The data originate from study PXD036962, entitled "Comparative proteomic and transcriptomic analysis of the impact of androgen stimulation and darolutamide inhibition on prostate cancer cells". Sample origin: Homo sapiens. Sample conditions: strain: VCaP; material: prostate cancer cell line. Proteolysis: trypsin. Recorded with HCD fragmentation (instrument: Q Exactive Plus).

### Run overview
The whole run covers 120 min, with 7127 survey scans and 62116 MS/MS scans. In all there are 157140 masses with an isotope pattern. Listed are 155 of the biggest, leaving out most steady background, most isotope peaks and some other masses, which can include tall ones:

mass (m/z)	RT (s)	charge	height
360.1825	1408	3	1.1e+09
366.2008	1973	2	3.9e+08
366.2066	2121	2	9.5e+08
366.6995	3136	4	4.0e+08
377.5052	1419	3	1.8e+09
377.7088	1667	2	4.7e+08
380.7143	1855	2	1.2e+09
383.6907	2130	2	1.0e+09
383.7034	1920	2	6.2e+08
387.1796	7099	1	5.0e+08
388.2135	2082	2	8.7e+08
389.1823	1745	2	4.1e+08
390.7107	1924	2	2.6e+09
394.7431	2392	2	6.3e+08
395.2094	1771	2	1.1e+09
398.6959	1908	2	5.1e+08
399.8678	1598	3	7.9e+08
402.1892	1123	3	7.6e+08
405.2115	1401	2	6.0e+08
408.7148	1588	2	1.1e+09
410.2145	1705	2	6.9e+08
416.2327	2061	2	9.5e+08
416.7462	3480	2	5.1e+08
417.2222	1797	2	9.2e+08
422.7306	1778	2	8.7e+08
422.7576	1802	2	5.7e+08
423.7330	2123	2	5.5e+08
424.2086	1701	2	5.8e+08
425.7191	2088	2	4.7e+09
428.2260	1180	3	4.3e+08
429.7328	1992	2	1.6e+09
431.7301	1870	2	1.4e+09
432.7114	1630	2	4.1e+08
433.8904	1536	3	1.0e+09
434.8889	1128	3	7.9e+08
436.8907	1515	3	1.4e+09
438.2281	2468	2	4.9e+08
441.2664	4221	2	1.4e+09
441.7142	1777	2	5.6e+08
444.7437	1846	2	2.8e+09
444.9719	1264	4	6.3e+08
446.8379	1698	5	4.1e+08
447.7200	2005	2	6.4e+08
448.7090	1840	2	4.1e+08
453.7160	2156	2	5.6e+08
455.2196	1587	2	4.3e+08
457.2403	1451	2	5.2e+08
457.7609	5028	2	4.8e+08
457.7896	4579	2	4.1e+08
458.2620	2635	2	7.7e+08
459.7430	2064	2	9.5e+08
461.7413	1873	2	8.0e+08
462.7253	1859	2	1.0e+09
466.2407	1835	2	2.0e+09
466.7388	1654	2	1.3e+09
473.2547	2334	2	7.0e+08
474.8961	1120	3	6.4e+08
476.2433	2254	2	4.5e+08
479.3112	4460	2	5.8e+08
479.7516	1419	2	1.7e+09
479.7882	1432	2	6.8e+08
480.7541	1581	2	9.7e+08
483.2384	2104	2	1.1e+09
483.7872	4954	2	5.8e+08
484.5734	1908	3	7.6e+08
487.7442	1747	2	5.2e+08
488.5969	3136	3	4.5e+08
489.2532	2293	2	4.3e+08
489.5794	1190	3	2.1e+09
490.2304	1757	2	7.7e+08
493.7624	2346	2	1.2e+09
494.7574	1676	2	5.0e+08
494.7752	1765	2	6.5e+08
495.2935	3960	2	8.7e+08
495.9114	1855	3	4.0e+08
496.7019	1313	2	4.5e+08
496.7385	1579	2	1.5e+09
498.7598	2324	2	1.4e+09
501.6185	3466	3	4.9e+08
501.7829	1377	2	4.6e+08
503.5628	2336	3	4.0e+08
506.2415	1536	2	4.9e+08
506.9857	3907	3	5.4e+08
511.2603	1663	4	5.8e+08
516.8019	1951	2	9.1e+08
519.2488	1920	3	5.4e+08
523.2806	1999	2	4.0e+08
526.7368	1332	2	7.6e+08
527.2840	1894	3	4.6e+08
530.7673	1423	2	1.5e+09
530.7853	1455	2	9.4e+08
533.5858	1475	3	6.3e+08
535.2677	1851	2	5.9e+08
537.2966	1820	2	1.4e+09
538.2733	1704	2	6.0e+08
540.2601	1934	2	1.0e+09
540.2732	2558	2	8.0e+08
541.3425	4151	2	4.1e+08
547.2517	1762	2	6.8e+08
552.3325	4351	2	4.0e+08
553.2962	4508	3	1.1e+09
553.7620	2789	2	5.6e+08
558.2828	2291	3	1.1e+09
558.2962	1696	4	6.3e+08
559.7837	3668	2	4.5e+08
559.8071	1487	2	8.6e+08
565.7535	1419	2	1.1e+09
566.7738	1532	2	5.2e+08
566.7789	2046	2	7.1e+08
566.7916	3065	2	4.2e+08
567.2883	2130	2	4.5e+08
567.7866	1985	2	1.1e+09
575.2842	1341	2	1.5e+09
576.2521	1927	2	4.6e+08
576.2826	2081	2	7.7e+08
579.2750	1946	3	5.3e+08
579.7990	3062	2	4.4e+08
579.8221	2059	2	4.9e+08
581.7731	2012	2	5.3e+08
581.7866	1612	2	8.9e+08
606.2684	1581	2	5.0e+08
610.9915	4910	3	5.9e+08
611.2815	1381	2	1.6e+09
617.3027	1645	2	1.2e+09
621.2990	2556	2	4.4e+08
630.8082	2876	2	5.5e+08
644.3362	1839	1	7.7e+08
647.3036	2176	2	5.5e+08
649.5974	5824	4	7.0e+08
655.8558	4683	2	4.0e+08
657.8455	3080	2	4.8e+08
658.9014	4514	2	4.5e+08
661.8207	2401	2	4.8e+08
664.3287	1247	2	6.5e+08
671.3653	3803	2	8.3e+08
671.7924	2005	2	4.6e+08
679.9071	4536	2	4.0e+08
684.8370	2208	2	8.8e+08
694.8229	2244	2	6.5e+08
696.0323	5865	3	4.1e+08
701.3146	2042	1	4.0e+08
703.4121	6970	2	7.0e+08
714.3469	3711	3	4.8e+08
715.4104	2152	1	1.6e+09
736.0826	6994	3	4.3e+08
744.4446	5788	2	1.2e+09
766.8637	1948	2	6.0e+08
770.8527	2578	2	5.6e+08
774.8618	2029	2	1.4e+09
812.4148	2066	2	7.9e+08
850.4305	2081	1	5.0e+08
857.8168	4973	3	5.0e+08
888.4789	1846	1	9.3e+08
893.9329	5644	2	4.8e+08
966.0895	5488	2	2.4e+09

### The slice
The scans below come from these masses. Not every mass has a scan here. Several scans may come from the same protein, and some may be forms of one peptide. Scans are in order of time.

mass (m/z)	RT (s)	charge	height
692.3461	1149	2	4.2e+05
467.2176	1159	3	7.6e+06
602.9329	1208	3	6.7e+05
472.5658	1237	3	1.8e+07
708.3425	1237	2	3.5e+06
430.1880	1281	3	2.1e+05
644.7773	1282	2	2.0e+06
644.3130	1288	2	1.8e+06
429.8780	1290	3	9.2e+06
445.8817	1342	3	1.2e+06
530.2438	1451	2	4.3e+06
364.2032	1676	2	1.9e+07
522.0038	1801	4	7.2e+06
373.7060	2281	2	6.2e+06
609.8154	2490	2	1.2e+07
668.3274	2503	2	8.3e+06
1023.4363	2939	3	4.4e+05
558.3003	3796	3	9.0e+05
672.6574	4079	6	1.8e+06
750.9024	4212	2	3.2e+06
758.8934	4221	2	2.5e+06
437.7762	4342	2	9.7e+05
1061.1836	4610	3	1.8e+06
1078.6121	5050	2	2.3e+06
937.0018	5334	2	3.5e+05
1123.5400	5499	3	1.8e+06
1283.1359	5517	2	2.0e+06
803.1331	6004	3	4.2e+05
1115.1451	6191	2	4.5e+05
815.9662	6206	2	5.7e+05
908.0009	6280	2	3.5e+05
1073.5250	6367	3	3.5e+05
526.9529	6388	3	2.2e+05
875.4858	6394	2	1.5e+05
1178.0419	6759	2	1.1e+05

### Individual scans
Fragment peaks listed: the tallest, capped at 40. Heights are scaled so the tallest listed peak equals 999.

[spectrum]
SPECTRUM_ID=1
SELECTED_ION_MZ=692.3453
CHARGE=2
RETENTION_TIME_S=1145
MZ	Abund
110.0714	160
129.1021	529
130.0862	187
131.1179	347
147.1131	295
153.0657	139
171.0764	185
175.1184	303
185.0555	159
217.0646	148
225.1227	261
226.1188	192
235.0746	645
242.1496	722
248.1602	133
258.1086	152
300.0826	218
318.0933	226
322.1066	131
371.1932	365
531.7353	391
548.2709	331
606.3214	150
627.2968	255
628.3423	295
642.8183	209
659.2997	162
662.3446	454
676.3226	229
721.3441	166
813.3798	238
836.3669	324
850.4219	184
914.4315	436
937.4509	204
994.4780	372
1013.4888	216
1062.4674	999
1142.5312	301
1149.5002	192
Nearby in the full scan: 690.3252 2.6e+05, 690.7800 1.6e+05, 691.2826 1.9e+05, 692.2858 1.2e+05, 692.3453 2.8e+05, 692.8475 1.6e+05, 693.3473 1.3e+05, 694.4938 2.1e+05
Peaks accounted for:
mz,ion
147.1131,y1
248.1602,y2
548.2709,y5
676.3226,y6
813.3798,y7
914.4315,y8
1013.4888,y9
1142.5312,y10
242.1496,b2
371.1932,b3
129.1021,y1-H2O
130.0862,y1-NH3
659.2997,y6-NH3
627.2968,y11-NH3²⁺
225.1227,b2-NH3
110.0714,imm. H
Top candidate: LQEVTHQGENTK
Estimated confidence: 0.99
Protein: Vacuolar protein sorting-associated protein 8 homolog (VPS8, Q8N3P4)

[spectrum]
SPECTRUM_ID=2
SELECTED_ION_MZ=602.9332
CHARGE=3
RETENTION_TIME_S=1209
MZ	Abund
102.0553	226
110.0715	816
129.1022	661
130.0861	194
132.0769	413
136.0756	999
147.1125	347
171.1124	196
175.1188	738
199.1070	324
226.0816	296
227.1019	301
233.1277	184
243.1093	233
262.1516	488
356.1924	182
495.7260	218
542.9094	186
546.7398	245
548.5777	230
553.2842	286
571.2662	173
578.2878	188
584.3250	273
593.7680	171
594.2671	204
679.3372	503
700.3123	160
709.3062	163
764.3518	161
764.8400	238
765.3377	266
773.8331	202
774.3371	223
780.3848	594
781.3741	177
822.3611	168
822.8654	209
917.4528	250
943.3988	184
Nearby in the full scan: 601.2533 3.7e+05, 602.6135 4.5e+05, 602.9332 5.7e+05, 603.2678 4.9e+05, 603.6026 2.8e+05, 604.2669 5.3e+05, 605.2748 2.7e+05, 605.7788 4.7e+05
Peaks accounted for:
mz,ion
175.1188,y1
262.1516,y2
578.2878,y5
679.3372,y6
780.3848,y7
917.4528,y8
773.8331,y13²⁺
822.3611,y14²⁺
548.5777,y14³⁺
709.3062,b12²⁺
571.2662,y10-H2O²⁺
700.3123,y12-H2O²⁺
764.8400,y13-H2O²⁺
765.3377,y13-NH3²⁺
243.1093,b2-H2O
233.1277,a2
199.1070,int. PE-CO
227.1019,int. PE
102.0553,imm. E
110.0715,imm. H
136.0756,imm. Y
774.3371,y13²⁺ isotope
822.8654,y14²⁺ isotope
Top candidate: YPEEENQHTTSTQSR
Estimated confidence: 0.99
Protein: Isoform L of Ras-related protein Rab-28 (RAB28, P51157-2)

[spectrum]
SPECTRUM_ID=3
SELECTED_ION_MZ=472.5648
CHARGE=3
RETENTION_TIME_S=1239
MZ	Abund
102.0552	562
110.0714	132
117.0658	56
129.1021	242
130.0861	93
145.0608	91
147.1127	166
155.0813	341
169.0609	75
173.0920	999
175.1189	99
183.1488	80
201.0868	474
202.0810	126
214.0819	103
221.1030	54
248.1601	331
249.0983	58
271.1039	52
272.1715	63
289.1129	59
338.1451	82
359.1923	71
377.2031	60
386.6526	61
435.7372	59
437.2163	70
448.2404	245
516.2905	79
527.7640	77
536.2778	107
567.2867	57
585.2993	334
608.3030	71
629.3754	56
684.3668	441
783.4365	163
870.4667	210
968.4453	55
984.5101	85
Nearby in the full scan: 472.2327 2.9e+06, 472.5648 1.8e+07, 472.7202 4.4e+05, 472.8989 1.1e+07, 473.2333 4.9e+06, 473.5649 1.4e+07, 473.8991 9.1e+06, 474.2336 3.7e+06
Peaks accounted for:
mz,ion
147.1127,y1
248.1601,y2
377.2031,y3
448.2404,y4
585.2993,y5
684.3668,y6
783.4365,y7
870.4667,y8
435.7372,y8²⁺
984.5101,y9
536.2778,y10²⁺
608.3030,y12²⁺
201.0868,b2
968.4453,b10
129.1021,y1-H2O
130.0861,y1-NH3
359.1923,y3-H2O
567.2867,y5-H2O
527.7640,y10-NH3²⁺
173.0920,a2
117.0658,int. GS-CO
145.0608,int. GS
202.0810,int. SN
271.1039,int. SSN-H2O
289.1129,int. SSN
338.1451,int. HAE
437.2163,int. VHAE
102.0552,imm. E
110.0714,imm. H
Top candidate: AEGSSNSVVHAETK
Estimated confidence: 0.99
Protein: Cyclin-dependent kinase 12 (CDK12, Q9NYV4)

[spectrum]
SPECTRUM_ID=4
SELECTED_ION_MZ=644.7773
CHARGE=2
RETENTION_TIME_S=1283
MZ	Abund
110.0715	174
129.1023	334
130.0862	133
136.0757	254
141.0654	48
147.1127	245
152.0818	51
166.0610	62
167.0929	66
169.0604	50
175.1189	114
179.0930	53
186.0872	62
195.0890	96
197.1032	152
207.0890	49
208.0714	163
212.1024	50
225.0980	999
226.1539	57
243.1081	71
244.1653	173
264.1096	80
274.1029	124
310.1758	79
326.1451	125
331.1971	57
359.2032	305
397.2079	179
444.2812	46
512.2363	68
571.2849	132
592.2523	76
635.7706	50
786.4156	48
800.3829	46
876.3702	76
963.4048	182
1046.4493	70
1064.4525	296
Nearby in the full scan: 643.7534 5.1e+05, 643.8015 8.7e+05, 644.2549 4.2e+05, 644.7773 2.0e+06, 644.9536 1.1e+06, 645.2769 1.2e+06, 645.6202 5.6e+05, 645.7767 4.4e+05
Peaks accounted for:
mz,ion
147.1127,y1
310.1758,y2
397.2079,y3
512.2363,y4
876.3702,y7
963.4048,y8
1064.4525,y9
225.0980,b2
326.1451,b3
129.1023,y1-H2O
130.0862,y1-NH3
1046.4493,y9-H2O
592.2523,y10-H2O²⁺
207.0890,b2-H2O
197.1032,a2
635.7706,precursor-H2O²⁺
110.0715,imm. H
136.0757,imm. Y
Top candidate: SHTSSNYDSYK
Estimated confidence: 0.99
Protein: Cyclin-dependent kinase 12 (CDK12, Q9NYV4)
Probably mixed in: TGDLDSKPDPSR [z=2] - y1 175.1189, b3 274.1029, y3 359.2032, y5 571.2849, y7 786.4156

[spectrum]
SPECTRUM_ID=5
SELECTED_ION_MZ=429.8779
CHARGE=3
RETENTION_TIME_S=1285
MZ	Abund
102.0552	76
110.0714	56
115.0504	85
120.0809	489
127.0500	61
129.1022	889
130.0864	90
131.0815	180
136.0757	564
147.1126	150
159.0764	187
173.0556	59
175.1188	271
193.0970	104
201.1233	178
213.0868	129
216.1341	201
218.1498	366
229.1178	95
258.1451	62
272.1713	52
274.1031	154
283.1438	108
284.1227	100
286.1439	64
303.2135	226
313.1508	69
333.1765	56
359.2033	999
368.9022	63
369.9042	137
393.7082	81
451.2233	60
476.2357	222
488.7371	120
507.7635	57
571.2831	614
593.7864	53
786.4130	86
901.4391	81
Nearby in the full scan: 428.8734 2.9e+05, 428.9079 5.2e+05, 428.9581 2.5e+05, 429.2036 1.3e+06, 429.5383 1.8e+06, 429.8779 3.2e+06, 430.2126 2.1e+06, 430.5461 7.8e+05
Peaks accounted for:
mz,ion
175.1188,y1
359.2033,y3
571.2831,y5
286.1439,y5²⁺
786.4130,y7
393.7082,y7²⁺
901.4391,y8
451.2233,y8²⁺
507.7635,y9²⁺
593.7864,y11²⁺
159.0764,b2
274.1031,b3
131.0815,a2
Top candidate: TGDLDSKPDPSR
Estimated confidence: 0.99
Protein: Microtubule cross-linking factor 2 (MTCL2, O94964)

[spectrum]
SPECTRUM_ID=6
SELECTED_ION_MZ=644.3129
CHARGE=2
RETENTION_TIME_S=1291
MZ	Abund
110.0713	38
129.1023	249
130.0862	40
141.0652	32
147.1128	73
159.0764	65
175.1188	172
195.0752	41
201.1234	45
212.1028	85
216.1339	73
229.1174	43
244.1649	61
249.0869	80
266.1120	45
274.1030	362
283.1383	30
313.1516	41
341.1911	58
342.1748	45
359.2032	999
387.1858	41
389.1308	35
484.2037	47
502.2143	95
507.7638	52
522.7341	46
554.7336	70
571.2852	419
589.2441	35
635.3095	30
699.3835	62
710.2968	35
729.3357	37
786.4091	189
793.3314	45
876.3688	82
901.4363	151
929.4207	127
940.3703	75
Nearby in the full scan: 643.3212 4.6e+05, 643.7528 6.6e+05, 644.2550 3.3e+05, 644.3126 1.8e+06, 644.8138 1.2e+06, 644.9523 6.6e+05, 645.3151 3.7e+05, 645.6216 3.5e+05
Same neutral mass as scan 5, at another charge and at about the same time. Shared peaks include scan 5's b2, b3, y1, y3, y5, y7, y8 and y9²⁺.
Peaks accounted for:
mz,ion
175.1188,y1
359.2032,y3
571.2852,y5
699.3835,y6
786.4091,y7
901.4363,y8
507.7638,y9²⁺
159.0764,b2
274.1030,b3
387.1858,b4
502.2143,b5
589.2441,b6
929.4207,b9
341.1911,y3-H2O
342.1748,y3-NH3
141.0652,b2-H2O
484.2037,b5-H2O
635.3095,precursor-H2O²⁺
201.1234,int. DL-CO
216.1339,int. SK
229.1174,int. DL
Top candidate: TGDLDSKPDPSR
Estimated confidence: 0.99
Protein: Microtubule cross-linking factor 2 (MTCL2, O94964)

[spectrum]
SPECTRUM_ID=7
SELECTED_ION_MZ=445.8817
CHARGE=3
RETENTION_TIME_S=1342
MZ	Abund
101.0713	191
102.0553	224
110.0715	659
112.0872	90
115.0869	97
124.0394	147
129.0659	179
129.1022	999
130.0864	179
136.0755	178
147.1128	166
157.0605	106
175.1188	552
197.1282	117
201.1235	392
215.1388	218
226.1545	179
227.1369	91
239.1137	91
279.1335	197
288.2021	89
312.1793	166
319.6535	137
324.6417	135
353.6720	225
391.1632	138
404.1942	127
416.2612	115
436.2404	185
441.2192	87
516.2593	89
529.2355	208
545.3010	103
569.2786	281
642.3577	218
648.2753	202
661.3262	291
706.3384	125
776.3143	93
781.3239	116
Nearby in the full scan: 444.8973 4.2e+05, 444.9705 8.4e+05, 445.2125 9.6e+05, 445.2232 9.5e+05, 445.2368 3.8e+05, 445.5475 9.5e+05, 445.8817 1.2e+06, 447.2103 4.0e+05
Peaks accounted for:
mz,ion
147.1128,y1
129.1022,y1-H2O
130.0864,y1-NH3
101.0713,imm. Q
102.0553,imm. E
Top candidate: GM[Oxidation]TPVQDKEEGK selected as M+1
Estimated confidence: 0.40
Alternatives: none of these (0.60)
Protein: Copper-transporting ATPase 1 (ATP7A, Q04656), if the peptide is right

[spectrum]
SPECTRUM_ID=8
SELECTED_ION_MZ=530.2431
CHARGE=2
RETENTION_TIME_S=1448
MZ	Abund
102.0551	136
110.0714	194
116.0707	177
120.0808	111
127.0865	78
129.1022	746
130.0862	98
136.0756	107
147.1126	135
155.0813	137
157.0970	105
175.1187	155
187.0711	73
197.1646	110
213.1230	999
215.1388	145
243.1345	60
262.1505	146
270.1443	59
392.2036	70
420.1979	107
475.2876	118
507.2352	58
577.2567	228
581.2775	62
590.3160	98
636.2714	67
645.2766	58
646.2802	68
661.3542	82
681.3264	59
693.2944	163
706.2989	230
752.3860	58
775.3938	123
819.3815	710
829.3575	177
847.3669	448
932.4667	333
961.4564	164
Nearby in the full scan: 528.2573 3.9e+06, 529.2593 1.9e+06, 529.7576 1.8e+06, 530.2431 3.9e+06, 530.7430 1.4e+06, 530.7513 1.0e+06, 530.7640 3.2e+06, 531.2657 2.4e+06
Peaks accounted for:
mz,ion
116.0707,y1
213.1230,y2
270.1443,y3
420.1979,b5
507.2352,b6
636.2714,b7
693.2944,b8
847.3669,b10
829.3575,b10-H2O
392.2036,a5
102.0551,imm. E
110.0714,imm. H
Top candidate: GGPAHSEGPGPP
Estimated confidence: 0.90
Protein: Rhomboid domain-containing protein 3 (RHBDD3, Q9Y3P4)
Probably mixed in: VGENADSQIK [z=2] - y1 147.1126, b2 157.0970, y4 475.2876, y5 590.3160, y6 661.3542, y7 775.3938, y9 961.4564

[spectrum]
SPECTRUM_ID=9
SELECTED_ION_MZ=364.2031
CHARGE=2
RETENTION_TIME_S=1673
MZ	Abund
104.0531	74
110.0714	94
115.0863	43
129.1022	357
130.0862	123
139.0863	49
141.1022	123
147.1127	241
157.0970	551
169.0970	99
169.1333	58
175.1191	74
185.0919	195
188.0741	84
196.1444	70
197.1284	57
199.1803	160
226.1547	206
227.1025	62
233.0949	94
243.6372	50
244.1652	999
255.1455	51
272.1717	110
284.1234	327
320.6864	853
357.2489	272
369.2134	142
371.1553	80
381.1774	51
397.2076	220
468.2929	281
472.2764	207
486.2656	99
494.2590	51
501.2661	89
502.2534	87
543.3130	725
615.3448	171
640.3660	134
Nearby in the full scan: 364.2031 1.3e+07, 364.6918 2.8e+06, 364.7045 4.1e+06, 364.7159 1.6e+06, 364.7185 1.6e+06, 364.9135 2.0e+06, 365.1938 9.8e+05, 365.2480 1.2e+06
Peaks accounted for:
mz,ion
147.1127,y1
472.2764,y4
543.3130,y5
640.3660,y6
320.6864,y6²⁺
185.0919,b2
129.1022,y1-H2O
130.0862,y1-NH3
157.0970,a2
397.2076,int. APVE
494.2590,int. PAPVE
Top candidate: SPAPVEK
Estimated confidence: 0.95
Protein: Protein MON2 homolog (MON2, Q7Z3U7) (or a close relative)

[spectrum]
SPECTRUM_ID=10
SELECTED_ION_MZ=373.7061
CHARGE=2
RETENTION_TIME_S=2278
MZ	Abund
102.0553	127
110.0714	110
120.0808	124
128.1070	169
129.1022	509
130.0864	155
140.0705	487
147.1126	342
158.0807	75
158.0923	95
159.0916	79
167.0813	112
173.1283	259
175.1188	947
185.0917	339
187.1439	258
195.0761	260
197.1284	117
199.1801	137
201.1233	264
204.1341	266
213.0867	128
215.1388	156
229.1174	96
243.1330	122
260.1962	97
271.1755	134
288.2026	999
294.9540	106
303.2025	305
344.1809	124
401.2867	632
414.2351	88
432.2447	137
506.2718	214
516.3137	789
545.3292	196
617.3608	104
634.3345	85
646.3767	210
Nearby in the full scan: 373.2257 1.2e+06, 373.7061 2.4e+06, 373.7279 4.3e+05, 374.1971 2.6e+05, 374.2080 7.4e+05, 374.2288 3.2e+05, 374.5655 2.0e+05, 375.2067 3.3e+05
Peaks accounted for:
mz,ion
147.1126,y1
204.1341,y2
303.2025,y3
432.2447,y4
617.3608,y6
129.1022,y1-H2O
130.0864,y1-NH3
414.2351,y4-H2O
102.0553,a1
Top candidate: EKGEVGK
Estimated confidence: 0.95
Protein: Rab3 GTPase-activating protein catalytic subunit (RAB3GAP1, Q15042)

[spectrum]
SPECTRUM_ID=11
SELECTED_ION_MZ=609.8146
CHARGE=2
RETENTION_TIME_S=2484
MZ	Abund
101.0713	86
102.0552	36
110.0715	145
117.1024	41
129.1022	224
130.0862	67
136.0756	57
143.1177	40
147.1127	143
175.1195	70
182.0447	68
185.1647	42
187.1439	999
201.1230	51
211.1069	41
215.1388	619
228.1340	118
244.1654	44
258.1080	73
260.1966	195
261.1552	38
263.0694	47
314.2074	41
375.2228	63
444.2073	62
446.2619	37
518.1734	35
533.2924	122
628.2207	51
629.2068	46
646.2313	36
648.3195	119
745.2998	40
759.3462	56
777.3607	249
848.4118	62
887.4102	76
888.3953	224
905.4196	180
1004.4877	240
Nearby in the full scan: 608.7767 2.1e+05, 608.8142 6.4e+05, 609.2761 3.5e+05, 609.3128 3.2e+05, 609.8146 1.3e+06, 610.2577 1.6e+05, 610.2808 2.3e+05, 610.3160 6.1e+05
Peaks accounted for:
mz,ion
147.1127,y1
260.1966,y2
375.2228,y3
446.2619,y4
533.2924,y5
648.3195,y6
777.3607,y7
905.4196,y8
1004.4877,y9
215.1388,b2
314.2074,b3
129.1022,y1-H2O
130.0862,y1-NH3
759.3462,y7-H2O
887.4102,y8-H2O
888.3953,y8-NH3
444.2073,y8-H2O²⁺
187.1439,a2
228.1340,int. VQ
258.1080,int. QE
101.0713,imm. Q
102.0552,imm. E
Top candidate: TLVQEDSADLK
Estimated confidence: 0.99
Protein: Microtubule cross-linking factor 2 (MTCL2, O94964)

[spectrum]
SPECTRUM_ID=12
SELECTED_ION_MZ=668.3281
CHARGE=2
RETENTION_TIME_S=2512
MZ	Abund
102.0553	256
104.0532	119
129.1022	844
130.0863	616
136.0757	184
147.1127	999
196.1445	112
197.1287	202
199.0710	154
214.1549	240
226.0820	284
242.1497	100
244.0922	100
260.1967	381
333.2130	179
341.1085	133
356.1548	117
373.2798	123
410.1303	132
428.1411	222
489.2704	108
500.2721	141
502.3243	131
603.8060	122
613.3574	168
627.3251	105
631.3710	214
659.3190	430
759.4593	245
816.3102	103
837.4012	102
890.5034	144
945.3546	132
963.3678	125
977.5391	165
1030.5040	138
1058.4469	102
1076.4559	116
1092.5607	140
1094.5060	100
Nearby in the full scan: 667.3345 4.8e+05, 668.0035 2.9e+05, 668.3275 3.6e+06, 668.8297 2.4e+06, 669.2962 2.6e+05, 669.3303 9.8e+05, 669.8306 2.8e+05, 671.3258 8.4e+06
Peaks accounted for:
mz,ion
147.1127,y1
260.1967,y2
373.2798,y3
502.3243,y4
631.3710,y5
759.4593,y6
890.5034,y7
977.5391,y8
489.2704,y8²⁺
1092.5607,y9
603.8060,y10²⁺
244.0922,b2
963.3678,b8
1076.4559,b9
129.1022,y1-H2O
130.0863,y1-NH3
613.3574,y5-H2O
226.0820,b2-H2O
341.1085,b3-H2O
428.1411,b4-H2O
816.3102,b7-H2O
945.3546,b8-H2O
1058.4469,b9-H2O
102.0553,a1
659.3190,precursor-H2O²⁺
500.2721,int. KEEL
104.0532,imm. M
Top candidate: ENDSMKEELLK
Estimated confidence: 0.99
Protein: Microtubule cross-linking factor 2 (MTCL2, O94964)

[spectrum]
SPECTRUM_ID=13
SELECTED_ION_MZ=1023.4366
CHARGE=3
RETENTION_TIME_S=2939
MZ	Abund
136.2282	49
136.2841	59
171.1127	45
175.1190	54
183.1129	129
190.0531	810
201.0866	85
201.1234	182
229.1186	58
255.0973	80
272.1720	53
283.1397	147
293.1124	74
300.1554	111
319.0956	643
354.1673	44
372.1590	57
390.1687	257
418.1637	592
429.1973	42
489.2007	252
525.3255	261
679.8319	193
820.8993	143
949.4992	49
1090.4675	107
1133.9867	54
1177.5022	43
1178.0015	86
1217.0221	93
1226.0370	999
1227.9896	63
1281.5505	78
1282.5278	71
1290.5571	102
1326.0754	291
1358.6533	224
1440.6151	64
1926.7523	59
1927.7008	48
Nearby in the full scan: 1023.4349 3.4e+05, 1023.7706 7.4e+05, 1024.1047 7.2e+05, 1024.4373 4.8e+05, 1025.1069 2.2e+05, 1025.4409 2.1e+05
Peaks accounted for:
mz,ion
175.1190,y1
272.1720,y2
525.3255,y4
949.4992,y8
1090.4675,y18²⁺
1133.9867,y19²⁺
1177.5022,y20²⁺
1226.0370,y21²⁺
1290.5571,y22²⁺
1326.0754,y23²⁺
190.0531,b1
319.0956,b2
418.1637,b3
489.2007,b4
1217.0221,y21-H2O²⁺
1281.5505,y22-H2O²⁺
255.0973,b2-CH4SO
354.1673,b3-CH4SO
1926.7523,b17-CH4SO
390.1687,a3
171.1127,int. VA
201.0866,int. AE
201.1234,int. EV-CO
229.1186,int. EV
300.1554,int. EVA
429.1973,int. EVAE
1178.0015,y20²⁺ isotope
Top candidate: [Acetyl]-M[Oxidation]EVAEPSSPTEEEEEEEEHSAEPRPR
Estimated confidence: 0.90
Protein: BRISC and BRCA1-A complex member 1 (BABAM1, Q9NWV8)

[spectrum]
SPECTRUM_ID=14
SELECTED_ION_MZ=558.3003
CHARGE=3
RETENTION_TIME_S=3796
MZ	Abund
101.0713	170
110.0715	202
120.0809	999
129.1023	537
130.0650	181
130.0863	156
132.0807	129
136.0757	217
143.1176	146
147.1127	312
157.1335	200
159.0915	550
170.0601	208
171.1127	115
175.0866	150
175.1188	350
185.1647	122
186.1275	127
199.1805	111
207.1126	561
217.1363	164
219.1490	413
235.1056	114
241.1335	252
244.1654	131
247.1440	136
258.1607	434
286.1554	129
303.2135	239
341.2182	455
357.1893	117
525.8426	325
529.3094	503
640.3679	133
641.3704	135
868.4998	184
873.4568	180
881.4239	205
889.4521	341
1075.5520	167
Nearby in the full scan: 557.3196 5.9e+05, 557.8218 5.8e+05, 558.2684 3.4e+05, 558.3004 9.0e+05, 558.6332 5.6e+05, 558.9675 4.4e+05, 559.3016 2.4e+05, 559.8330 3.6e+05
Peaks accounted for:
mz,ion
175.1188,y1
303.2135,y2
529.3094,y4
889.4521,y7
1075.5520,y9
286.1554,b2
357.1893,b3
258.1607,a2
101.0713,imm. Q
159.0915,imm. W
Top candidate: WVAIQSVSAW[Oxidation]PEKR
Estimated confidence: 0.70
Alternatives: none of these (0.30)
Protein: Cytosolic non-specific dipeptidase (CNDP2, Q96KP4), if the peptide is right

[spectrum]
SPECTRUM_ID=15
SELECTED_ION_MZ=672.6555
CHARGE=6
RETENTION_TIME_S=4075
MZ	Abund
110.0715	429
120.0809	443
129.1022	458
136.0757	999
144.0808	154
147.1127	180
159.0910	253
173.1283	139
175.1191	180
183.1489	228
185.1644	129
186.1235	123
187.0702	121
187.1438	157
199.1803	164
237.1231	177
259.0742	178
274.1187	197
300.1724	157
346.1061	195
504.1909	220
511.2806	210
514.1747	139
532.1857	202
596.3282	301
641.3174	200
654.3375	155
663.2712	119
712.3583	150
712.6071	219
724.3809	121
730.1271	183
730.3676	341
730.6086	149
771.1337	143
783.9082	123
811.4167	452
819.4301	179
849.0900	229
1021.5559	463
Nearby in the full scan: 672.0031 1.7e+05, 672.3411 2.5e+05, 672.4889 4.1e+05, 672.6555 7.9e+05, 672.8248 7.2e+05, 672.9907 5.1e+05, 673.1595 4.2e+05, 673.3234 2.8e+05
Peaks accounted for:
mz,ion
175.1191,y1
596.3282,y6
724.3809,y7
811.4167,y8
1021.5559,y10
511.2806,y10²⁺
783.9082,y15²⁺
819.4301,y16²⁺
849.0900,y24³⁺
663.2712,b5
259.0742,b2-H2O
346.1061,b3-H2O
532.1857,b4-H2O
186.1235,int. GK
187.0702,int. AD
274.1187,int. SW
300.1724,int. WI
110.0715,imm. H
136.0757,imm. Y
159.0910,imm. W
Top candidate: EM[Oxidation]SWIADTYASTIGHYDINAHAC[Carbamidomethyl]VTGKPISQGGIHGR selected as M+1
Estimated confidence: 0.65
Alternatives: EM[Oxidation]SWIADTYASTIGHYDIN[Deamidated]AHAC[Carbamidomethyl]VTGKPISQGGIHGR (0.20); none of these (0.15)
Protein: Glutamate dehydrogenase 1, mitochondrial (GLUD1, P00367) (or a close relative)

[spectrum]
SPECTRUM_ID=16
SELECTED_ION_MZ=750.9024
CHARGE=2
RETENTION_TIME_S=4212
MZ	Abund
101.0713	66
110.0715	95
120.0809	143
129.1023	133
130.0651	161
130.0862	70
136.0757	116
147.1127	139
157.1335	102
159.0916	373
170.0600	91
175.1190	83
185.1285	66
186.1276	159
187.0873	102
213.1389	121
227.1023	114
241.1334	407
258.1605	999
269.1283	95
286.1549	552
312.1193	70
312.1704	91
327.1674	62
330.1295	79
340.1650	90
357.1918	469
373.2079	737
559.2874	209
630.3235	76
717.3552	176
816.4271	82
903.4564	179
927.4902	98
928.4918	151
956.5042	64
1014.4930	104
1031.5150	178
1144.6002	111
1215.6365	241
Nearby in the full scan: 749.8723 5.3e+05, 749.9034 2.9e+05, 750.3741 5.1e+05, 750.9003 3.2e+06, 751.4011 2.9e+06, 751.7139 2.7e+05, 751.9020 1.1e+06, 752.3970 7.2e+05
Peaks accounted for:
mz,ion
147.1127,y1
373.2079,y3
559.2874,y4
630.3235,y5
717.3552,y6
816.4271,y7
903.4564,y8
1031.5150,y9
1144.6002,y10
1215.6365,y11
286.1549,b2
357.1918,b3
129.1023,y1-H2O
130.0862,y1-NH3
1014.4930,y9-NH3
258.1605,a2
157.1335,int. AI-CO
185.1285,int. AI
227.1023,int. PE
101.0713,imm. Q
159.0916,imm. W
Top candidate: WVAIQSVSAWPEK
Estimated confidence: 0.90
Protein: Cytosolic non-specific dipeptidase (CNDP2, Q96KP4)

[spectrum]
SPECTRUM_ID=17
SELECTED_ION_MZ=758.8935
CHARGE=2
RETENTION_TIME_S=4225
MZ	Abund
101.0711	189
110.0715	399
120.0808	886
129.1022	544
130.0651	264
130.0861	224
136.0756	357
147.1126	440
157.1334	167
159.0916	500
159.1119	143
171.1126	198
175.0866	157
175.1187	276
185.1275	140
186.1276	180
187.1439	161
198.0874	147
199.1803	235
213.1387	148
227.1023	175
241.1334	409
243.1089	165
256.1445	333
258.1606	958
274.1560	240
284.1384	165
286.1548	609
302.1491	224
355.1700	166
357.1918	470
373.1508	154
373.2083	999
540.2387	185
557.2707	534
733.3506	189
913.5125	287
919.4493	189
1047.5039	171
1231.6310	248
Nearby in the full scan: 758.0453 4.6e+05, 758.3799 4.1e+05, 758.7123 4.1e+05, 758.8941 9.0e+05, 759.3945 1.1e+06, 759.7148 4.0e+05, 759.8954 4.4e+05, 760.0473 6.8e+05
Relative to scan 16, the neutral mass is about 15.98 Da heavier. The peaks in common include that scan's b2, b3, y1 and y3. Shifted by that mass: that scan's y6 to 733.3506, y8 to 919.4493, y9 to 1047.5039, y11 to 1231.6310.
Peaks accounted for:
mz,ion
147.1126,y1
373.2083,y3
733.3506,y6
919.4493,y8
1047.5039,y9
1231.6310,y11
286.1548,b2
357.1918,b3
129.1022,y1-H2O
130.0861,y1-NH3
557.2707,y4-H2O
258.1606,a2
157.1334,int. AI-CO
171.1126,int. VA
185.1275,int. AI
227.1023,int. PE
101.0711,imm. Q
159.0916,imm. W
Top candidate: WVAIQSVSAW[Oxidation]PEK
Estimated confidence: 0.70
Alternatives: none of these (0.30)
Protein: Cytosolic non-specific dipeptidase (CNDP2, Q96KP4), if the peptide is right

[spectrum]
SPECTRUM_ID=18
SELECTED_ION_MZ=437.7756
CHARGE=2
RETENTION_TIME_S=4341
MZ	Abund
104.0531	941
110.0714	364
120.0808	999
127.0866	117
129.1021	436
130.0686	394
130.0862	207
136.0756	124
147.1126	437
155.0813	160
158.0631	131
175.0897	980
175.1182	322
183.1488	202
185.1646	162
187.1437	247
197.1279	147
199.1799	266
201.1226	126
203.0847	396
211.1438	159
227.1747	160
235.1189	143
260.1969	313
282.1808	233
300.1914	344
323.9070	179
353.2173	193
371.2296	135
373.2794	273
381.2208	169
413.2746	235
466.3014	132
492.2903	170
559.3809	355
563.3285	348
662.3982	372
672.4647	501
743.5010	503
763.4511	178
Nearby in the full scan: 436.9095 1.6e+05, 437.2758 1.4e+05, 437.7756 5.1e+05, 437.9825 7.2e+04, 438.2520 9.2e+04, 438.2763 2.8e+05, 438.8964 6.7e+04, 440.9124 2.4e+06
Peaks accounted for:
mz,ion
147.1126,y1
260.1969,y2
373.2794,y3
559.3809,y5
672.4647,y6
743.5010,y7
203.0847,b2
129.1021,y1-H2O
130.0862,y1-NH3
175.0897,a2
199.1799,int. LL-CO
201.1226,int. LS
227.1747,int. LL
282.1808,int. LSV-H2O
300.1914,int. LSV
371.2296,int. ALSV
413.2746,int. LSVL
104.0531,imm. M
Top candidate: MALSVLLK
Estimated confidence: 0.99
Protein: Protein MON2 homolog (MON2, Q7Z3U7)

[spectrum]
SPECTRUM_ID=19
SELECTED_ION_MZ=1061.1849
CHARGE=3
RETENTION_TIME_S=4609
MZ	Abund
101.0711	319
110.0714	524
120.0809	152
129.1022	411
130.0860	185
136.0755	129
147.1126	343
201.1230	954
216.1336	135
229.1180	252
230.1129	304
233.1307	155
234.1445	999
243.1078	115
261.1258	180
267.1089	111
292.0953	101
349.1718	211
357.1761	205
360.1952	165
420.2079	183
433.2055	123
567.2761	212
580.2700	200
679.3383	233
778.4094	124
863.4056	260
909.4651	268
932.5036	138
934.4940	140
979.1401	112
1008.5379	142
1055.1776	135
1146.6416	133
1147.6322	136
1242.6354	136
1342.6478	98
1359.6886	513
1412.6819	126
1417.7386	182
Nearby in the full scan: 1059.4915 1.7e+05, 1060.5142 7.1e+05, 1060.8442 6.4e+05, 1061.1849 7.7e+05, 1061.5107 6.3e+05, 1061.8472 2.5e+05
Peaks accounted for:
mz,ion
147.1126,y1
234.1445,y2
349.1718,y3
420.2079,y4
567.2761,y5
909.4651,y8
1008.5379,y9
229.1180,b2
357.1761,b3
129.1022,y1-H2O
130.0860,y1-NH3
216.1336,y2-H2O
201.1230,a2
1055.1776,precursor-H2O³⁺
230.1129,int. TQ
243.1078,int. QN
267.1089,int. EH
101.0711,imm. Q
110.0714,imm. H
120.0809,imm. F
Top candidate: DIQNTQCLLNVEHLSAGCPHVTLQFADSK
Estimated confidence: 0.90
Protein: Staphylococcal nuclease domain-containing protein 1 (SND1, Q7KZF4)

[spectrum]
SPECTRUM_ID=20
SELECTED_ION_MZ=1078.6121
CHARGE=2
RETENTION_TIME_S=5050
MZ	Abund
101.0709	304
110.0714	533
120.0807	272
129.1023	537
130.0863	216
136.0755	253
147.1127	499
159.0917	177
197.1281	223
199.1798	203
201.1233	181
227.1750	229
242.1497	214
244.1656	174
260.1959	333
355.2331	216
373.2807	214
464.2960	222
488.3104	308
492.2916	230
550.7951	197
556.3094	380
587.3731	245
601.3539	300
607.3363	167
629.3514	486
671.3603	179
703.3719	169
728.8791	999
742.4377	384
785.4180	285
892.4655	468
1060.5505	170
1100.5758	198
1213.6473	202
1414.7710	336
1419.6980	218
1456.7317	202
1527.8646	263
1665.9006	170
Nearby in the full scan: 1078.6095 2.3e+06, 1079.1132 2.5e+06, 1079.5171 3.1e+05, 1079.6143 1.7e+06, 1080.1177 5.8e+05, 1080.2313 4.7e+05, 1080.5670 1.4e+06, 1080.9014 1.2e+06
Peaks accounted for:
mz,ion
147.1127,y1
260.1959,y2
373.2807,y3
488.3104,y4
587.3731,y5
1414.7710,y12
1527.8646,y13
227.1750,b2
355.2331,b3
492.2916,b4
629.3514,b5
742.4377,b6
1100.5758,b9
550.7951,b9²⁺
1213.6473,b10
607.3363,b10²⁺
671.3603,b11²⁺
1456.7317,b12
728.8791,b12²⁺
785.4180,b13²⁺
892.4655,b15²⁺
129.1023,y1-H2O
130.0863,y1-NH3
199.1798,a2
464.2960,a4
601.3539,a5
242.1497,int. LQ
101.0709,imm. Q
110.0714,imm. H
Top candidate: LLQHHITEQLQDIVDILK
Estimated confidence: 0.99
Protein: Protein phosphatase 1H (PPM1H, Q9ULR3)

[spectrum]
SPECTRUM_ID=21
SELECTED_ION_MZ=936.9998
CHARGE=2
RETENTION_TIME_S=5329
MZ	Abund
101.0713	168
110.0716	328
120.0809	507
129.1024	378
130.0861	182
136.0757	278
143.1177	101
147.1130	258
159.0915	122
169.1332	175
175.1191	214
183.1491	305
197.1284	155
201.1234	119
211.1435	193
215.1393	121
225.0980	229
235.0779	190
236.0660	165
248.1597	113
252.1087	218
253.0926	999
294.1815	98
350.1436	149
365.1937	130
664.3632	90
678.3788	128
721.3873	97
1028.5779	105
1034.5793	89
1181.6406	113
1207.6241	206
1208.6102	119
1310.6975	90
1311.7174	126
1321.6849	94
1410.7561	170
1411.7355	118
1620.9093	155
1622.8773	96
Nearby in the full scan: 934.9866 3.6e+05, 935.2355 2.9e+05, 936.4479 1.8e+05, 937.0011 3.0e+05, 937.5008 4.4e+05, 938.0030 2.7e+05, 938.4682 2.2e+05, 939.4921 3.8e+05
Peaks accounted for:
mz,ion
147.1130,y1
248.1597,y2
721.3873,y7
1034.5793,y10
1181.6406,y11
1410.7561,y13
1620.9093,y15
253.0926,b2
350.1436,b3
129.1024,y1-H2O
130.0861,y1-NH3
235.0779,b2-H2O
225.0980,a2
183.1491,int. PI-CO
197.1284,int. IT-H2O
201.1234,int. SL
211.1435,int. PI
215.1393,int. IT
101.0713,imm. Q
110.0716,imm. H
120.0809,imm. F
Top candidate: DHPITQFSLLAMASLTK
Estimated confidence: 0.99
Protein: Vacuolar protein sorting-associated protein 8 homolog (VPS8, Q8N3P4)

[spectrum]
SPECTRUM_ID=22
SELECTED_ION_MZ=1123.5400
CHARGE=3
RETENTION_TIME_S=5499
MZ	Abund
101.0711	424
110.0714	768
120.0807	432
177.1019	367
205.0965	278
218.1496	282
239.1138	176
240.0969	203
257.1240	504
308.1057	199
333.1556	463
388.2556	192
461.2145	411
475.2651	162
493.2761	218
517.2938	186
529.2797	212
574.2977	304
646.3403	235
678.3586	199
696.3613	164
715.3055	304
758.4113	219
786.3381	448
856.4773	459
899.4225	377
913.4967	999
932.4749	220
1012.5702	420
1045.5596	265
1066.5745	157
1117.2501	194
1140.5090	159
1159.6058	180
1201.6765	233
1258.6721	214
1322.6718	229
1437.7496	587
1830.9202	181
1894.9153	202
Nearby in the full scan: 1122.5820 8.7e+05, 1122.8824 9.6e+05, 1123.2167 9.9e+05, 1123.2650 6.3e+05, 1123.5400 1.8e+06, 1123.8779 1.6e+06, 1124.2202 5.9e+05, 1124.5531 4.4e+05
Peaks accounted for: none
Top candidate: unknown

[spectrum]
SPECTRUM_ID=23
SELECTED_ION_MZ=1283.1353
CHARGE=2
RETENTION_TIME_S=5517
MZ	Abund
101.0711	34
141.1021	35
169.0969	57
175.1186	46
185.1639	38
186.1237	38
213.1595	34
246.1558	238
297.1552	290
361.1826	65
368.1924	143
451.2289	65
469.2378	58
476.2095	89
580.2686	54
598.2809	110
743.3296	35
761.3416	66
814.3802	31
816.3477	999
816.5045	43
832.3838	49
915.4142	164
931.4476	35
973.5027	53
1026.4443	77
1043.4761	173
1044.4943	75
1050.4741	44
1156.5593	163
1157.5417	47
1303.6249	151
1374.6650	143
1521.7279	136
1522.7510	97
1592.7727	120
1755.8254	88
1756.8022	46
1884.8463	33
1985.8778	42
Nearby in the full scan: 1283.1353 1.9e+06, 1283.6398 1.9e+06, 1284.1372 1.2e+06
Peaks accounted for:
mz,ion
175.1186,y1
246.1558,y2
361.1826,y3
476.2095,y4
816.3477,y7
915.4142,y8
1043.4761,y9
1156.5593,y10
1303.6249,y11
1374.6650,y12
1521.7279,y13
1592.7727,y14
1755.8254,y15
213.1595,b2
973.5027,b9
1026.4443,y9-NH3
185.1639,a2
141.1021,int. PA-CO
169.0969,int. PA
297.1552,int. PAQ
368.1924,int. PAQA
469.2378,int. PAQAT
598.2809,int. PAQATE
101.0711,imm. Q
Top candidate: VLPAQATEYAFAFIQVPQDDDAR
Estimated confidence: 0.99
Protein: Staphylococcal nuclease domain-containing protein 1 (SND1, Q7KZF4)

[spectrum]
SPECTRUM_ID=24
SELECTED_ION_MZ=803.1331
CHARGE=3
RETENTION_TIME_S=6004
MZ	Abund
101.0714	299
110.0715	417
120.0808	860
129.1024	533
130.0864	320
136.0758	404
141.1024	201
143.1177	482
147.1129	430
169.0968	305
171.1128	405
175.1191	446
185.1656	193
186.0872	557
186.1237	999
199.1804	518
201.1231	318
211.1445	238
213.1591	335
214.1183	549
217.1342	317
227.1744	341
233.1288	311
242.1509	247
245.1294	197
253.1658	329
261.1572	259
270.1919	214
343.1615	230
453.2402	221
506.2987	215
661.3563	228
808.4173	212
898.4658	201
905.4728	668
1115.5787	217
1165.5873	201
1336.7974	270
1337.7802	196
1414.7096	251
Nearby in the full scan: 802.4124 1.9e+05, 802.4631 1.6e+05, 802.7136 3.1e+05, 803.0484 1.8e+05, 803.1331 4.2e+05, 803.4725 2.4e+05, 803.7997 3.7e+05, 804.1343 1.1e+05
Peaks accounted for:
mz,ion
147.1129,y1
898.4658,y8
1414.7096,y13
227.1744,b2
129.1024,y1-H2O
130.0864,y1-NH3
201.1231,y4-NH3²⁺
199.1804,a2
101.0714,imm. Q
110.0715,imm. H
Top candidate: LLQTVLVLLTTNTVVHDEALSK
Estimated confidence: 0.60
Alternatives: none of these (0.40)
Protein: Protein MON2 homolog (MON2, Q7Z3U7), if the peptide is right

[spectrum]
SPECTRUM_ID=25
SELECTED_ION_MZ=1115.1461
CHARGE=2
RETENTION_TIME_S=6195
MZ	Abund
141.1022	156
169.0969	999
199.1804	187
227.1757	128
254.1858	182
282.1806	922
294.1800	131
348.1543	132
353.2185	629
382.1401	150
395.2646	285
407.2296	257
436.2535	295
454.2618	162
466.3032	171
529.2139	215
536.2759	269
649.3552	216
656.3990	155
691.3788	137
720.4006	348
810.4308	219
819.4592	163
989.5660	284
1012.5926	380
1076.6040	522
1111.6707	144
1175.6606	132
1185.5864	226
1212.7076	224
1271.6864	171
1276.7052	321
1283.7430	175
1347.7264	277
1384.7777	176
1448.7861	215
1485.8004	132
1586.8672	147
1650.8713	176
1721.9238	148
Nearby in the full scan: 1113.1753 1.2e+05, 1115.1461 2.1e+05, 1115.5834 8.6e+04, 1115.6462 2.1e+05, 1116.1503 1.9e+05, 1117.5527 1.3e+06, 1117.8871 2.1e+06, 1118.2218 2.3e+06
Peaks accounted for:
mz,ion
407.2296,y3
536.2759,y4
649.3552,y5
720.4006,y6
819.4592,y7
989.5660,y9
1076.6040,y10
1175.6606,y11
1276.7052,y12
1347.7264,y13
1448.7861,y14
1650.8713,y16
1721.9238,y17
227.1757,b2
395.2646,b4
1012.5926,y10-CH4SO
1111.6707,y11-CH4SO
1212.7076,y12-CH4SO
1283.7430,y13-CH4SO
199.1804,a2
282.1806,int. IPA
353.2185,int. PAIA
454.2618,int. PAIAT
Top candidate: IIPAIATTTATVSGLVALEM[Oxidation]IK
Estimated confidence: 0.99
Protein: Ubiquitin-like modifier-activating enzyme 6 (UBA6, A0AVT1)

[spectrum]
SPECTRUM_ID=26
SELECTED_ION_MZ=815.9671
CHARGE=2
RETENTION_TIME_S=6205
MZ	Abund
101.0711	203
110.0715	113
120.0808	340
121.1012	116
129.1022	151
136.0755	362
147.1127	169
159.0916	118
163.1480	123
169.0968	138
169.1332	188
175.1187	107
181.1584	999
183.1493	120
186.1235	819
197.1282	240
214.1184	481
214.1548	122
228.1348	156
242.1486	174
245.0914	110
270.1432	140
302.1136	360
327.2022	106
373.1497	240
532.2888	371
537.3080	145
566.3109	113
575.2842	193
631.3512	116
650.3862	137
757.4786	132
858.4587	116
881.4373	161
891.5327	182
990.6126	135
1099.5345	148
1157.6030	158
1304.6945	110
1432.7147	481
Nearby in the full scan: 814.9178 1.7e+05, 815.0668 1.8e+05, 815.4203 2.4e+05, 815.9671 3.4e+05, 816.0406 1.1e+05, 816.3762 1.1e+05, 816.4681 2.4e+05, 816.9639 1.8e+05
Peaks accounted for:
mz,ion
147.1127,y1
537.3080,y4
650.3862,y5
891.5327,y7
214.1184,b2
327.2022,b3
129.1022,y1-H2O
186.1235,a2
101.0711,imm. Q
136.0755,imm. Y
Top candidate: NVLDQAVQIINYIK
Estimated confidence: 0.99
Protein: Zinc finger BED domain-containing protein 5 (ZBED5, Q49AG3)

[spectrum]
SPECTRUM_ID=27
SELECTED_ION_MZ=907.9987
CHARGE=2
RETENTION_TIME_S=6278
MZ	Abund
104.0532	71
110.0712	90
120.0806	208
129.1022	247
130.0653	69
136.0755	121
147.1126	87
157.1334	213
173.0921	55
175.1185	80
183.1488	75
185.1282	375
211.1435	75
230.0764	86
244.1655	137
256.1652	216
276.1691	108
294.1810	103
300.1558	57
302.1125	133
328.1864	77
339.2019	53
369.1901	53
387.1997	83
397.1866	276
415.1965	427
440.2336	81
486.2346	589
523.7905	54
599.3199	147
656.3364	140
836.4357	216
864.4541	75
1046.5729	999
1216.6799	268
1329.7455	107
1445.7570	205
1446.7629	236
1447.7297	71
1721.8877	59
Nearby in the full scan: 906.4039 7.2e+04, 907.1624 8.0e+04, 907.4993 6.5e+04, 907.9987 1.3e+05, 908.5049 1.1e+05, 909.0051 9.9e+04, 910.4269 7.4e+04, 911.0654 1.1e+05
Peaks accounted for:
mz,ion
175.1185,y1
440.2336,y4
836.4357,y8
1046.5729,y10
523.7905,y10²⁺
1216.6799,y12
1329.7455,y13
302.1125,b2
415.1965,b3
486.2346,b4
599.3199,b5
656.3364,b6
397.1866,b3-H2O
387.1997,a3
157.1334,int. LA-CO
183.1488,int. LP-CO
185.1282,int. LA
211.1435,int. LP
300.1558,int. LGE
110.0712,imm. H
Top candidate: [Formyl]-WSLALGLPLPLGEHAGR
Estimated confidence: 0.90
Protein: Enhancer of mRNA-decapping protein 3 (EDC3, Q96F86)

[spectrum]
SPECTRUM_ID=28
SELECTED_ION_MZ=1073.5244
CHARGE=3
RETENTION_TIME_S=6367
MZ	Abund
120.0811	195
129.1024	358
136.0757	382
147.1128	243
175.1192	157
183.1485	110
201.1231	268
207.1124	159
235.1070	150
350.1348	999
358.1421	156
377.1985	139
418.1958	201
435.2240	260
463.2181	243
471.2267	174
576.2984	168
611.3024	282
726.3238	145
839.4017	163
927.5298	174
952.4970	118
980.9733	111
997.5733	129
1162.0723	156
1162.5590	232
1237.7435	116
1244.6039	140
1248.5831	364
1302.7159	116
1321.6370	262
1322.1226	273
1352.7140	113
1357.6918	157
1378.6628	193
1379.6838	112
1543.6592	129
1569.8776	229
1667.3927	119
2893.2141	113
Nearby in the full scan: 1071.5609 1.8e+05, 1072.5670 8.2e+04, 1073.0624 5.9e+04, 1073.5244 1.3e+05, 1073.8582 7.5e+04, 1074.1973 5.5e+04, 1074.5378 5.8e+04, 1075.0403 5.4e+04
Peaks accounted for:
mz,ion
147.1128,y1
377.1985,y3
611.3024,y5
726.3238,y6
839.4017,y7
952.4970,y8
1244.6039,y10
1357.6918,y11
1162.5590,y20²⁺
1248.5831,y22²⁺
1322.1226,y23²⁺
1378.6628,y24²⁺
235.1070,b2
350.1348,b3
463.2181,b4
576.2984,b5
129.1024,y1-H2O
207.1124,a2
435.2240,a4
120.0811,imm. F
136.0757,imm. Y
Top candidate: AYDILFGDTPRPAQ[Deamidated]AEDLYEILDSFTEK
Estimated confidence: 0.80
Alternatives: none of these (0.20)
Protein: SH3 domain-containing YSC84-like protein 1 (SH3YL1, Q96HL8), if the peptide is right

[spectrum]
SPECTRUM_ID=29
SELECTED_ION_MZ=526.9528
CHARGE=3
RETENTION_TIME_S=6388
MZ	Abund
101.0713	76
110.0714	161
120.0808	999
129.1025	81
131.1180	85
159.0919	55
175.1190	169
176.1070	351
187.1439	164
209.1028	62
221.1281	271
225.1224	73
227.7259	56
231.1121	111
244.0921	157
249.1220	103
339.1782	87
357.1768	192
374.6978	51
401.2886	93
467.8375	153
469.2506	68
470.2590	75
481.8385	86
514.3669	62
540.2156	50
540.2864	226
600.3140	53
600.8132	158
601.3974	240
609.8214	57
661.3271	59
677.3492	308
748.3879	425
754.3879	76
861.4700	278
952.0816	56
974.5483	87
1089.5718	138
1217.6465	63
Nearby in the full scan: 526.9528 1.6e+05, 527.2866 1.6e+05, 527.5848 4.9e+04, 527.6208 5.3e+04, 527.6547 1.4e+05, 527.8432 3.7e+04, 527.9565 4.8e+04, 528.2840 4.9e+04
Peaks accounted for:
mz,ion
175.1190,y1
469.2506,y3
540.2864,y4
677.3492,y5
339.1782,y5²⁺
748.3879,y6
374.6978,y6²⁺
861.4700,y7
974.5483,y8
1089.5718,y9
1217.6465,y10
249.1220,b2
600.3140,y10-H2O²⁺
600.8132,y10-NH3²⁺
231.1121,b2-H2O
221.1281,a2
209.1028,int. AH
244.0921,int. QD
357.1768,int. IQD
470.2590,int. IQDL
101.0713,imm. Q
110.0714,imm. H
120.0808,imm. F
Top candidate: FTIQDLLAHAFFR
Estimated confidence: 0.99
Protein: Serine/threonine-protein kinase WNK4 (WNK4, Q96J92)

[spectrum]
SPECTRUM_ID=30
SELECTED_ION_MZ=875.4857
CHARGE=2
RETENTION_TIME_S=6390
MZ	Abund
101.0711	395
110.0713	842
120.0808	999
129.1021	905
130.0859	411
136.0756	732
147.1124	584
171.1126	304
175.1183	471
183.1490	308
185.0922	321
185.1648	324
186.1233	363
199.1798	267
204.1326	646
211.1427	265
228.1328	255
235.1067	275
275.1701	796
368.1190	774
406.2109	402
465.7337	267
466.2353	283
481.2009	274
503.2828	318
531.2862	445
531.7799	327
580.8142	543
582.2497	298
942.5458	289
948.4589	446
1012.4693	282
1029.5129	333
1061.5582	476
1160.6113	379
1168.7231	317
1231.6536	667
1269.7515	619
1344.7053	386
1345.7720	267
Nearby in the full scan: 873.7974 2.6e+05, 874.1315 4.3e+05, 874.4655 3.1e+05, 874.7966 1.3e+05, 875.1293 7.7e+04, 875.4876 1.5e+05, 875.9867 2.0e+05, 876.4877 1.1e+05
Peaks accounted for:
mz,ion
147.1124,y1
204.1326,y2
275.1701,y3
406.2109,y4
1061.5582,b9
531.2862,b9²⁺
1160.6113,b10
580.8142,b10²⁺
1231.6536,b11
129.1021,y1-H2O
130.0859,y1-NH3
186.1233,y2-H2O
465.7337,b8-H2O²⁺
466.2353,b8-NH3²⁺
136.0756,imm. Y
Top candidate: REEGIYSILVALMAGK
Estimated confidence: 0.90
Protein: Copper-transporting ATPase 1 (ATP7A, Q04656)

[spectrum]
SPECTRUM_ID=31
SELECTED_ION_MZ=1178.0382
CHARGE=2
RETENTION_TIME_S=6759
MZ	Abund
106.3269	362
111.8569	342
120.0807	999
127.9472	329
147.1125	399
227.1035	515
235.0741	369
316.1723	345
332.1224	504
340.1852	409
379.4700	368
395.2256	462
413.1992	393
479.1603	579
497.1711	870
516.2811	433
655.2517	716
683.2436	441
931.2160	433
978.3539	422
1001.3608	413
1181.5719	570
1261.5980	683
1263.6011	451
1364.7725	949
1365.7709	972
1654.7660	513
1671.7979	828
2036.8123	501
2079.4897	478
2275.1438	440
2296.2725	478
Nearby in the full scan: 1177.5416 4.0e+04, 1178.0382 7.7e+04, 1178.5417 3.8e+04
Peaks accounted for:
mz,ion
147.1125,y1
395.2256,y3
1261.5980,y10
1671.7979,y14
497.1711,b4
683.2436,b5
1654.7660,y14-NH3
332.1224,b3-H2O
479.1603,b4-H2O
655.2517,a5
340.1852,int. PEL
120.0807,imm. F
Top candidate: FDSM[Oxidation]WPELANTFEDFLFTK selected as M+1
Estimated confidence: 0.85
Alternatives: none of these (0.15)
Protein: Protein MON2 homolog (MON2, Q7Z3U7)

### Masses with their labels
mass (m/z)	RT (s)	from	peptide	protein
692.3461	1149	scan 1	LQEVTHQGENTK	VPS8
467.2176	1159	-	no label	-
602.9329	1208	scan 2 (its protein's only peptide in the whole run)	YPEEENQHTTSTQSR	RAB28 (rests on one peptide)
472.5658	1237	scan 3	AEGSSNSVVHAETK	CDK12
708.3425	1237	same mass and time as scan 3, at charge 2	AEGSSNSVVHAETK	CDK12
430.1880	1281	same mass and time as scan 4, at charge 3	SHTSSNYDSYK	CDK12
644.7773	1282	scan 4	SHTSSNYDSYK	CDK12
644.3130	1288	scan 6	TGDLDSKPDPSR	MTCL2
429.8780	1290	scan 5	TGDLDSKPDPSR	MTCL2
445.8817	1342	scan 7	GM[Oxidation]TPVQDKEEGK selected as M+1 (only a guess)	ATP7A, if the peptide is right
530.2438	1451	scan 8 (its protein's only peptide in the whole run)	GGPAHSEGPGPP	RHBDD3 (rests on one peptide)
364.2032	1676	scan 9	SPAPVEK	MON2 (or a close relative)
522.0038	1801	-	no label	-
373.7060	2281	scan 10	EKGEVGK	RAB3GAP1
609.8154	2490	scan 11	TLVQEDSADLK	MTCL2
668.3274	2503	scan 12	ENDSMKEELLK	MTCL2
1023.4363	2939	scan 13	[Acetyl]-M[Oxidation]EVAEPSSPTEEEEEEEEHSAEPRPR	BABAM1
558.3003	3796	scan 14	WVAIQSVSAW[Oxidation]PEKR (uncertain)	CNDP2, if the peptide is right
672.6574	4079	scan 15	EM[Oxidation]SWIADTYASTIGHYDINAHAC[Carbamidomethyl]VTGKPISQGGIHGR selected as M+1 (uncertain)	GLUD1 (or a close relative)
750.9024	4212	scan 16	WVAIQSVSAWPEK	CNDP2
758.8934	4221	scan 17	WVAIQSVSAW[Oxidation]PEK (uncertain)	CNDP2, if the peptide is right
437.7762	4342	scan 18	MALSVLLK	MON2
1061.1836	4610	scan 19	DIQNTQCLLNVEHLSAGCPHVTLQFADSK	SND1
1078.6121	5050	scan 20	LLQHHITEQLQDIVDILK	PPM1H
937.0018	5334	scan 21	DHPITQFSLLAMASLTK	VPS8
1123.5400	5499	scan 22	no label	-
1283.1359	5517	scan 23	VLPAQATEYAFAFIQVPQDDDAR	SND1
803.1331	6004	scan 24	LLQTVLVLLTTNTVVHDEALSK (uncertain)	MON2, if the peptide is right
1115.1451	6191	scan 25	IIPAIATTTATVSGLVALEM[Oxidation]IK	UBA6
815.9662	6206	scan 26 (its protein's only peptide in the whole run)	NVLDQAVQIINYIK	ZBED5 (rests on one peptide)
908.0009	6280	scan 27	[Formyl]-WSLALGLPLPLGEHAGR	EDC3
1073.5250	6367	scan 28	AYDILFGDTPRPAQ[Deamidated]AEDLYEILDSFTEK (uncertain)	SH3YL1, if the peptide is right
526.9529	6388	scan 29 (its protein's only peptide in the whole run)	FTIQDLLAHAFFR	WNK4 (rests on one peptide)
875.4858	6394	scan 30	REEGIYSILVALMAGK	ATP7A
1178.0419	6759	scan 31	FDSM[Oxidation]WPELANTFEDFLFTK selected as M+1	MON2

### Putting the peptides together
- Scans 1 and 21: 2 peptides of Vacuolar protein sorting-associated protein 8 homolog (VPS8, Q8N3P4). These scans cover residues 309-325 and 1097-1108 of its 1428 residues.
- Scans 3 and 4: 2 peptides of Cyclin-dependent kinase 12 (CDK12, Q9NYV4). These scans cover residues 253-263 and 1423-1436 of its 1490 residues.
- Scans 5, 6, 11 and 12: 3 peptides of Microtubule cross-linking factor 2 (MTCL2, O94964). These scans cover residues 375-385, 408-418 and 792-803 of its 1661 residues.
- Scans 9, 18 and 31: 3 peptides of Protein MON2 homolog (MON2, Q7Z3U7). These scans cover residues 298-304, 1486-1504 and 1606-1613 of its 1717 residues. 1 of the peptides could also come from a close relative. Scan 24 may belong here too.
- Scans 19 and 23: 2 peptides of Staphylococcal nuclease domain-containing protein 1 (SND1, Q7KZF4). These scans cover residues 788-810 and 820-848 of its 910 residues.